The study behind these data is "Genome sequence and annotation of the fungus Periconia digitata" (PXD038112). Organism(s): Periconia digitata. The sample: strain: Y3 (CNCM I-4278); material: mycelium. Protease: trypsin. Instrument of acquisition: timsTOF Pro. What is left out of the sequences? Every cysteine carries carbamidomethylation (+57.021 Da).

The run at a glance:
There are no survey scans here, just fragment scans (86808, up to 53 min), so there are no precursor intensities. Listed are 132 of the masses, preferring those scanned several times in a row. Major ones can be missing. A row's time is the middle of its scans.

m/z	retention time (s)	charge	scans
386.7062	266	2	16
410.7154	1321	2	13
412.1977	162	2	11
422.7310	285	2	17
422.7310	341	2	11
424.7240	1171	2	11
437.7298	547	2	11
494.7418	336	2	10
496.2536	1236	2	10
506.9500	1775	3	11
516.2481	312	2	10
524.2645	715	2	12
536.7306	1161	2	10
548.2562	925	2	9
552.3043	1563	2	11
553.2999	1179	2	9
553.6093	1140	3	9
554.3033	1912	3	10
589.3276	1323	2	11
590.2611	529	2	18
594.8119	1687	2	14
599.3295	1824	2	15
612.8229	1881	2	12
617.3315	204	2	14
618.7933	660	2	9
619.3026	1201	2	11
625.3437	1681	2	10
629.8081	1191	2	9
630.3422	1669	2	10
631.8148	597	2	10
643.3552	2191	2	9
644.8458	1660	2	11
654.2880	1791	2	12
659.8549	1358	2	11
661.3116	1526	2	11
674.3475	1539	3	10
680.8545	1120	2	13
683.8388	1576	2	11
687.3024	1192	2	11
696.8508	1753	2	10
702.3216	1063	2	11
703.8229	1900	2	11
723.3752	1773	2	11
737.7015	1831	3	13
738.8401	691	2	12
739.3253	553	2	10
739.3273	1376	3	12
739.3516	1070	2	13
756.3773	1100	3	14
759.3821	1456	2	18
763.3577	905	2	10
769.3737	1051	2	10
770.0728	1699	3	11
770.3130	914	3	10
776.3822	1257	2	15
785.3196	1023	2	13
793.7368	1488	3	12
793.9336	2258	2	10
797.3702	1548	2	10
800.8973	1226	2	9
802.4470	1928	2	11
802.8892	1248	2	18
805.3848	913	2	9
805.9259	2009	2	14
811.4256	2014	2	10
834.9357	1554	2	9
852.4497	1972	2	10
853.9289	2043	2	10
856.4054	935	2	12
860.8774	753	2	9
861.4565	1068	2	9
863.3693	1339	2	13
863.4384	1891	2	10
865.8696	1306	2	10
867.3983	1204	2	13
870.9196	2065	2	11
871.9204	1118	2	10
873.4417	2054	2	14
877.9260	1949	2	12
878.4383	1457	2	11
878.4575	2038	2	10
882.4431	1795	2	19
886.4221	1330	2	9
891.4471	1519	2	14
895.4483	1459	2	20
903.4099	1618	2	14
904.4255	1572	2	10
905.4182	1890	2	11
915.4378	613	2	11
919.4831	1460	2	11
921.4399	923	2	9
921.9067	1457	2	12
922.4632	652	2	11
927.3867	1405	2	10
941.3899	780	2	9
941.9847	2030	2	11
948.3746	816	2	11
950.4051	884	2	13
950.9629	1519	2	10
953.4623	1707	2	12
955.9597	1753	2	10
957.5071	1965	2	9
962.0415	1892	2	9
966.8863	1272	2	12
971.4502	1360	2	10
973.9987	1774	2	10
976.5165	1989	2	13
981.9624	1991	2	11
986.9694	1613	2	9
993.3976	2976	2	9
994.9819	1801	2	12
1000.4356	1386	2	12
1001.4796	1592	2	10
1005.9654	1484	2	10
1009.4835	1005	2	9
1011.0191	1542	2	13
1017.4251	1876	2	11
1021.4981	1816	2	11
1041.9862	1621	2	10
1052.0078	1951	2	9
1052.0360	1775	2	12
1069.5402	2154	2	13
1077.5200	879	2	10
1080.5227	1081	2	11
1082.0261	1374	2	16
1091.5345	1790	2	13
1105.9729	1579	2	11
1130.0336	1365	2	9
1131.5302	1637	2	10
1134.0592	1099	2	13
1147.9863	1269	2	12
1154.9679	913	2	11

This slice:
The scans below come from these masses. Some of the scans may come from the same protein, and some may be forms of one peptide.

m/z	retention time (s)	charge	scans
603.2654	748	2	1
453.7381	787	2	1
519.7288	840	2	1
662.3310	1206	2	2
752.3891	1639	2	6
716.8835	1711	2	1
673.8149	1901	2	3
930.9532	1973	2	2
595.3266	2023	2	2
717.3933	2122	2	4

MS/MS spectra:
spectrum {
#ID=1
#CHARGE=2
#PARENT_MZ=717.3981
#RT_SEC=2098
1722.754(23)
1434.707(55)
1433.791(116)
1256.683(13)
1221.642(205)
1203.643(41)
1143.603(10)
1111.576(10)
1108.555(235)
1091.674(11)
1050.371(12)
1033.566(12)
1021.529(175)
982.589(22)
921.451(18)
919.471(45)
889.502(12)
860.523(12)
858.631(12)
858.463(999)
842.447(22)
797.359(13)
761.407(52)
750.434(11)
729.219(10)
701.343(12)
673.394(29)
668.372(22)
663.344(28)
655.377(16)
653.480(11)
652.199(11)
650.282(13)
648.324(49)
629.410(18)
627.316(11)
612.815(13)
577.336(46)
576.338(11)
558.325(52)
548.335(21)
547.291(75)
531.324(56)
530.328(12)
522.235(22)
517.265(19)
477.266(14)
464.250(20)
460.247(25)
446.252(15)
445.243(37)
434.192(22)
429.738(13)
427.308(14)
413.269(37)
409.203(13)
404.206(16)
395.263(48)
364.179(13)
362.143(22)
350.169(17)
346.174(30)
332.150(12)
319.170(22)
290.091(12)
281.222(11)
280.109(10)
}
First choice: VLLSYPLTLDSGR
Match confidence: almost certain, 99%
Protein: ADF-H domain-containing protein (PDIGIT_LOCUS15294, A0A9W4UTJ7)
Assignments: y_3 (319.170); b_4-H2O (395.263); b_4 (413.269); y_8^2 (429.738); y_4 (434.192); LLSY internal (477.266); y_5 (547.291); b_5-H2O (558.325); b_5 (576.338); y_6 (648.324); b_6-H2O (655.377); b_6 (673.394); y_7 (761.407); y_8 (858.463); b_9-H2O (982.589); y_9 (1021.529); y_10 (1108.555); y_11-H2O (1203.643); y_11 (1221.642); parent (1433.791)

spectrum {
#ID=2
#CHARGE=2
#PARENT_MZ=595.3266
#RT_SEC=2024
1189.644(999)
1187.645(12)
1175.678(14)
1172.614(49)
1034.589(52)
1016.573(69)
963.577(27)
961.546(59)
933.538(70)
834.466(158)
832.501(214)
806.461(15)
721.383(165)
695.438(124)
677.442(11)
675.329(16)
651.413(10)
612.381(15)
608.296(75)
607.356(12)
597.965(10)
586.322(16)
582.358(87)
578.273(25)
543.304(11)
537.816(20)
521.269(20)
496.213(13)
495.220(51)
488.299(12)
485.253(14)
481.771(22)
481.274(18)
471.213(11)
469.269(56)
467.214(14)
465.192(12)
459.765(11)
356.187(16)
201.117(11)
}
First choice: DIEHLLLVTH
Match confidence: almost certain, 99%
Protein: DDHD domain-containing protein (PDIGIT_LOCUS8462, A0A9W4UI97)
Assignments: y_3 (356.187); y_4 (469.269); y_8^2 (481.274); b_4 (495.220); y_9^2 (537.816); y_5 (582.358); parent-H2O^2 (586.322); b_5 (608.296); y_6-H2O (677.442); y_6 (695.438); b_6 (721.383); y_7 (832.501); b_7 (834.466); b_8 (933.538); y_8 (961.546); b_9-H2O (1016.573); b_9 (1034.589); parent (1189.644)

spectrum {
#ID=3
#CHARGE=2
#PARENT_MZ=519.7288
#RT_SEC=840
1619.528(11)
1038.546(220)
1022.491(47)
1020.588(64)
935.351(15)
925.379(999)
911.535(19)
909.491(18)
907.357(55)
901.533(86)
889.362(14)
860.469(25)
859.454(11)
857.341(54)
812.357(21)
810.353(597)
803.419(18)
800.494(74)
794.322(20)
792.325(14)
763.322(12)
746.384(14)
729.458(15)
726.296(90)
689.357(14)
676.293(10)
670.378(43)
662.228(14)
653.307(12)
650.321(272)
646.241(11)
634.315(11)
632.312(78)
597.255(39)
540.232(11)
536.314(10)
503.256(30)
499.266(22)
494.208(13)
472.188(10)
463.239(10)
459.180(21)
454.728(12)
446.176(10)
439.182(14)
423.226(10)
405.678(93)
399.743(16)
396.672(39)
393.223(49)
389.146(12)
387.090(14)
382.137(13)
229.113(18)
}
First choice: IDCEQFAR
Match confidence: almost certain, 98%
Protein: Uncharacterized protein (PDIGIT_LOCUS11454, A0A9W4ULD6)
Assignments: b_2 (229.113); b_3 (389.146); y_3 (393.223); y_6-H2O^2 (396.672); y_6^2 (405.678); y_5-H2O (632.312); b_5 (646.241); y_5 (650.321); y_6 (810.353); y_7-H2O (907.357); y_7 (925.379)

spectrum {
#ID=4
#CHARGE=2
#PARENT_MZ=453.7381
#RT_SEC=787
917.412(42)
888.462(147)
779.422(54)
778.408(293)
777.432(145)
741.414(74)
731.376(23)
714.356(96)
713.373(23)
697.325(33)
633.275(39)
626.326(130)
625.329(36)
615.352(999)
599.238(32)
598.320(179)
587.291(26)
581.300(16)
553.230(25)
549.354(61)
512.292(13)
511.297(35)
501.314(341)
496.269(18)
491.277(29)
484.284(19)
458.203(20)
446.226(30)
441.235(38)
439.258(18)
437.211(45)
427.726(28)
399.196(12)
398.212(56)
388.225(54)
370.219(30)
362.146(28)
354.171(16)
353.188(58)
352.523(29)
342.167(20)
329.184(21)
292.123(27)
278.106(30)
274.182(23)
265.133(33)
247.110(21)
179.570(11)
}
First choice: QYNINVR
Match confidence: almost certain, 99%
Protein: Uncharacterized protein (PDIGIT_LOCUS11454, A0A9W4ULD6)
Assignments: y_2 (274.182); b_2 (292.123); y_3 (388.225); y_4-NH3 (484.284); y_4 (501.314); y_5-NH3 (598.320); y_5 (615.352); b_6-H2O (714.356); y_6 (778.408)

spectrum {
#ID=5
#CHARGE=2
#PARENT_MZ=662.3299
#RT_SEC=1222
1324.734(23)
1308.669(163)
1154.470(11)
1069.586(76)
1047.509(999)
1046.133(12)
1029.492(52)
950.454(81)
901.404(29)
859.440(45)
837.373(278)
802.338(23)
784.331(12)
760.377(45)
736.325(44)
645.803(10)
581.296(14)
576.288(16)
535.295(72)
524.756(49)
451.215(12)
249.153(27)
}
First choice: YLPITCNSEVK
Match confidence: almost certain, 99%
Protein: ADF-H domain-containing protein (PDIGIT_LOCUS15294, A0A9W4UTJ7)
Assignments: y_6 (736.325); y_7 (837.373); y_8 (950.454); y_9-H2O (1029.492); y_9 (1047.509)

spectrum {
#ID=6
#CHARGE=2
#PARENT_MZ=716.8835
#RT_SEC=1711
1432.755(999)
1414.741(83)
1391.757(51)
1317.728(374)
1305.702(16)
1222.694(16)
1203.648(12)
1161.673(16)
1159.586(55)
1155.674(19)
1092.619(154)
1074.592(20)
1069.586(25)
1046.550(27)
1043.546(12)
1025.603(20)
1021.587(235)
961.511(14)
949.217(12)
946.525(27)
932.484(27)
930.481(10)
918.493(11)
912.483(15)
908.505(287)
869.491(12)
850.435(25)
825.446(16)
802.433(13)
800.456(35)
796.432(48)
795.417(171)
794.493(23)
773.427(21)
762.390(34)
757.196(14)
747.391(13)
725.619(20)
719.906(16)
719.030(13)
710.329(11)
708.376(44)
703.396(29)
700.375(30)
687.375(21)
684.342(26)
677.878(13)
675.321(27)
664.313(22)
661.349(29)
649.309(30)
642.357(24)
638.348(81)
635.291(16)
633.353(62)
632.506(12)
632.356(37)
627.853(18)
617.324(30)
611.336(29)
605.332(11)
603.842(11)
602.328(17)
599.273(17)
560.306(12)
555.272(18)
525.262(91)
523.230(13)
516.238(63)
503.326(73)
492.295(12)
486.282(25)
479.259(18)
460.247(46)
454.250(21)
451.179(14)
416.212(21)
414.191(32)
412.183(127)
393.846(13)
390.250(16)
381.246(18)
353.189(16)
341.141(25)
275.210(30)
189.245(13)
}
First choice: DPQAIIYEIDKK
Match confidence: almost certain, 99%
Protein: ADF-H domain-containing protein (PDIGIT_LOCUS15294, A0A9W4UTJ7)
Assignments: y_2 (275.210); b_3 (341.141); b_4 (412.183); y_4-NH3 (486.282); y_4 (503.326); b_5 (525.262); y_10-NH3^2 (602.328); y_5 (632.356); b_6 (638.348); parent-NH3^2 (708.376); y_6 (795.417); y_7 (908.505); y_8 (1021.587); b_9 (1043.546); y_9-H2O (1074.592); y_9 (1092.619); y_10-NH3 (1203.648); y_11 (1317.728); parent (1432.755)

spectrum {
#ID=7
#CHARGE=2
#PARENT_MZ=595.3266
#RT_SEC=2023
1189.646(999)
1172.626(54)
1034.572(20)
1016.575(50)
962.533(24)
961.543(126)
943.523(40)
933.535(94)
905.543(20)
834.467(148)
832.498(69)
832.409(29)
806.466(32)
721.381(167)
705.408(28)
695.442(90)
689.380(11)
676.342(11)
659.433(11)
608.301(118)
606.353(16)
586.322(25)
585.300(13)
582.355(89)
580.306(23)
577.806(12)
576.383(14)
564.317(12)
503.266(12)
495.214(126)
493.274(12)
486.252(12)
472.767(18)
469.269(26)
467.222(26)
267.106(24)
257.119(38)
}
Same precursor as scan 2 and at about the same time. Shared peaks include that scan's b_7, b_8, b_9, y_4, y_5, y_6, y_7 and y_8.
First choice: DIEHLLLVTH
Match confidence: almost certain, 99%
Protein: DDHD domain-containing protein (PDIGIT_LOCUS8462, A0A9W4UI97)
Assignments: y_2 (257.119); EH internal (267.106); a_4 (467.222); y_4 (469.269); IEHL internal (493.274); b_4 (495.214); a_5 (580.306); y_5 (582.355); parent-H2O^2 (586.322); b_5 (608.301); y_6 (695.442); b_6 (721.381); a_7 (806.466); y_7 (832.498); b_7 (834.467); a_8 (905.543); b_8 (933.535); y_8-H2O (943.523); y_8 (961.543); b_9-H2O (1016.575); b_9 (1034.572); parent (1189.646)

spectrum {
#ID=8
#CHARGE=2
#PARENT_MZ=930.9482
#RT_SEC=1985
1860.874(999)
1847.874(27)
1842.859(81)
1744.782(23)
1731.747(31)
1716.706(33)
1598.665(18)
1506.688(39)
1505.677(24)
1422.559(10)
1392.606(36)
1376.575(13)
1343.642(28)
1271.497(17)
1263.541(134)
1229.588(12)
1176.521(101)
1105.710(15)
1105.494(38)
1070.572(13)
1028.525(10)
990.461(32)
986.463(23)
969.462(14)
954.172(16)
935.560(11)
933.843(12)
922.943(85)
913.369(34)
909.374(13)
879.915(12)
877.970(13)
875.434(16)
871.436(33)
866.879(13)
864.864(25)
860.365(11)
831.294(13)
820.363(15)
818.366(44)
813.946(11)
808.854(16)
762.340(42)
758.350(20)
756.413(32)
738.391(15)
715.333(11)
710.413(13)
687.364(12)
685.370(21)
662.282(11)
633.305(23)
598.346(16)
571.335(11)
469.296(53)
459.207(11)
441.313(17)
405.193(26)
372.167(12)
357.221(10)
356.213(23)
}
First choice: IIEIESADDLEDIEEK
Match confidence: almost certain, 99%
Protein: ADF-H domain-containing protein (PDIGIT_LOCUS15294, A0A9W4UTJ7)
Assignments: b_3 (356.213); y_3 (405.193); EIES internal (459.207); b_4 (469.296); b_5 (598.346); y_5 (633.305); b_6 (685.370); b_7-H2O (738.391); b_7 (756.413); y_6 (762.340); y_14-H2O^2 (808.854); b_8 (871.436); y_7 (875.434); b_9 (986.463); y_8 (990.461); y_9 (1105.494); y_10 (1176.521); y_11 (1263.541); b_12 (1343.642); y_12 (1392.606); y_13 (1505.677); y_13 M+1 (1506.688)

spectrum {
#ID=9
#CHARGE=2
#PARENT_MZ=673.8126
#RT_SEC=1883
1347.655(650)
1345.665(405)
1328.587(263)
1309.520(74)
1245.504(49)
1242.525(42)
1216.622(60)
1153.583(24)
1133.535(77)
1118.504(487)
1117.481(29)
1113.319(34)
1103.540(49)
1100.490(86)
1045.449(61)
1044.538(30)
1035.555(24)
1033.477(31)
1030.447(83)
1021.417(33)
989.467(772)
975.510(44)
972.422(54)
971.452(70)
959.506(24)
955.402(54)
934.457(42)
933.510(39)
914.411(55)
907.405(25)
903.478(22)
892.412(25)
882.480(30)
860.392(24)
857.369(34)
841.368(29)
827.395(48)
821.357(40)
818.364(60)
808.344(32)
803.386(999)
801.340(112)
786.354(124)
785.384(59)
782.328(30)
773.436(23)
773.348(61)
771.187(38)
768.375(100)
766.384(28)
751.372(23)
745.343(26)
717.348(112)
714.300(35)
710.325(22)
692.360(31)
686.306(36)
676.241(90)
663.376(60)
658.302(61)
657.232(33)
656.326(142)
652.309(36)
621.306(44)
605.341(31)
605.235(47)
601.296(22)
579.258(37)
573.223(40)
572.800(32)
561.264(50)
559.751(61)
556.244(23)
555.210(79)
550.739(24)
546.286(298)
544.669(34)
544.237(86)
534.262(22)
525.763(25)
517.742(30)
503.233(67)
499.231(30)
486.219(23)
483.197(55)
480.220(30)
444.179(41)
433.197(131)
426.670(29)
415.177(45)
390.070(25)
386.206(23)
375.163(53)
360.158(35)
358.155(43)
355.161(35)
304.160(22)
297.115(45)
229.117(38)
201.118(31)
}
First choice: DLEWQELEER
Match confidence: almost certain, 99%
Protein: DDHD domain-containing protein (PDIGIT_LOCUS8462, A0A9W4UI97)
Assignments: b_2 (229.117); y_2 (304.160); b_3 (358.155); y_3 (433.197); b_4 (544.237); y_4 (546.286); y_8^2 (559.751); EWQE internal (573.223); y_5-NH3 (658.302); y_6-H2O (785.384); y_6-NH3 (786.354); b_6 (801.340); y_6 (803.386); b_7 (914.411); y_7-H2O (971.452); y_7-NH3 (972.422); y_7 (989.467); y_8-H2O (1100.490); y_8 (1118.504)

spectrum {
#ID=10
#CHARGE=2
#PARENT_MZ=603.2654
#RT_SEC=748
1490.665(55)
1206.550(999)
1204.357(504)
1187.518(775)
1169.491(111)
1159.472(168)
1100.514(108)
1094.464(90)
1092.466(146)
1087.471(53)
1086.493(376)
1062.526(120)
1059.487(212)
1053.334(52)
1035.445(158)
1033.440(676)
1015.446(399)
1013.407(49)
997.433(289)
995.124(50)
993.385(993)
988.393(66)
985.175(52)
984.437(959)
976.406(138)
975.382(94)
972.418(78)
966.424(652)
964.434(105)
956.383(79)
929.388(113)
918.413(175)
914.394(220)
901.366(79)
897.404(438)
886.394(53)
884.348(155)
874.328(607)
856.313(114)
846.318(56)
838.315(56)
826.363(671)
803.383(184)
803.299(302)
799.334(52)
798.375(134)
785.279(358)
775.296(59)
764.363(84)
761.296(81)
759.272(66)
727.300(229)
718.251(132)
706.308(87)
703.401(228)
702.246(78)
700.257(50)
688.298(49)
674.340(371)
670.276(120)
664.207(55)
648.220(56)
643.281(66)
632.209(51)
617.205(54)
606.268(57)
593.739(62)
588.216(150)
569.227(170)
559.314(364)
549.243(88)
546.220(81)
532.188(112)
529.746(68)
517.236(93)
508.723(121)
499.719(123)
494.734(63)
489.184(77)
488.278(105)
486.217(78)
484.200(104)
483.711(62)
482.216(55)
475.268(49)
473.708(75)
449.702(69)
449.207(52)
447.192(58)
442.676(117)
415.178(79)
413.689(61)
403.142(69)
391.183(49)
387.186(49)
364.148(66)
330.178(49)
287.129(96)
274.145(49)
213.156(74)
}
First choice: TADDEDAAELR
Match confidence: almost certain, 99%
Protein: DDHD domain-containing protein (PDIGIT_LOCUS8462, A0A9W4UI97)
Assignments: b_4 (403.142); y_4 (488.278); b_5 (532.188); y_5 (559.314); y_6 (674.340); b_7 (718.251); y_7 (803.383); y_8 (918.413); b_10-H2O (1013.407); y_9 (1033.440)

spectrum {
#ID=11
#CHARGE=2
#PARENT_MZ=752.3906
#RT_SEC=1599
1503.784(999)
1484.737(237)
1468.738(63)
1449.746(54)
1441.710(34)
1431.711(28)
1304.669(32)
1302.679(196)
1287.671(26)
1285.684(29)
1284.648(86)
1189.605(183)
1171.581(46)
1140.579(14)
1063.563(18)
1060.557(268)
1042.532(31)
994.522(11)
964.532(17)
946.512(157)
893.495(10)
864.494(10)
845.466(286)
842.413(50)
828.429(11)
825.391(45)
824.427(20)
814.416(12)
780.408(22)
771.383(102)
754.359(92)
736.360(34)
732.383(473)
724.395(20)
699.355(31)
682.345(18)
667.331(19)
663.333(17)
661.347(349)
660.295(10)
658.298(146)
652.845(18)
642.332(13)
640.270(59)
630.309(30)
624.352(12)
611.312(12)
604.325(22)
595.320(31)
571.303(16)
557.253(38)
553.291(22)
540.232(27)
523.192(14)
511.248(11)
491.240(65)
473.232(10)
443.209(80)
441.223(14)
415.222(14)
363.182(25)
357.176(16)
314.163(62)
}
First choice: AKDPQAIIYEIDK
Match confidence: more likely than not, 70%
Protein: ADF-H domain-containing protein (PDIGIT_LOCUS15294, A0A9W4UTJ7), if the peptide is right
Assignments: y_10^2 (595.320); b_6 (611.312); y_11^2 (652.845); y_5 (667.331); b_7 (724.395); y_6 (780.408); y_7 (893.495); y_8-H2O (946.512); y_8 (964.532); y_11 (1304.669)

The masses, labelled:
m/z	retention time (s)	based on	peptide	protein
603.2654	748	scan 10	TADDEDAAELR	DDHD domain-containing protein (A0A9W4UI97)
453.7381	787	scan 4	QYNINVR	Uncharacterized protein (A0A9W4ULD6)
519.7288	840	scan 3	IDCEQFAR	Uncharacterized protein (A0A9W4ULD6)
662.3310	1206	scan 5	YLPITCNSEVK	ADF-H domain-containing protein (A0A9W4UTJ7)
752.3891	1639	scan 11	AKDPQAIIYEIDK (uncertain)	ADF-H domain-containing protein (A0A9W4UTJ7), if the peptide is right
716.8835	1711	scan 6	DPQAIIYEIDKK	ADF-H domain-containing protein (A0A9W4UTJ7)
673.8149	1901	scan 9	DLEWQELEER	DDHD domain-containing protein (A0A9W4UI97)
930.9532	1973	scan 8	IIEIESADDLEDIEEK	ADF-H domain-containing protein (A0A9W4UTJ7)
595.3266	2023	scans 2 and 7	DIEHLLLVTH	DDHD domain-containing protein (A0A9W4UI97)
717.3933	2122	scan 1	VLLSYPLTLDSGR	ADF-H domain-containing protein (A0A9W4UTJ7)

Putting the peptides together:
- Scans 1, 5, 6 and 8: 4 peptides of ADF-H domain-containing protein (PDIGIT_LOCUS15294, A0A9W4UTJ7). These scans cover residues 30-41, 71-83, 93-103 and 122-137 of its 142 residues. Scan 11 may belong here too.
- Scans 2, 7, 9 and 10: 3 peptides of DDHD domain-containing protein (PDIGIT_LOCUS8462, A0A9W4UI97). These scans cover residues 135-145, 488-497 and 943-952 of its 1020 residues.
- Scans 3 and 4: 2 peptides of Uncharacterized protein (PDIGIT_LOCUS11454, A0A9W4ULD6). These scans cover residues 132-146 of its 179 residues.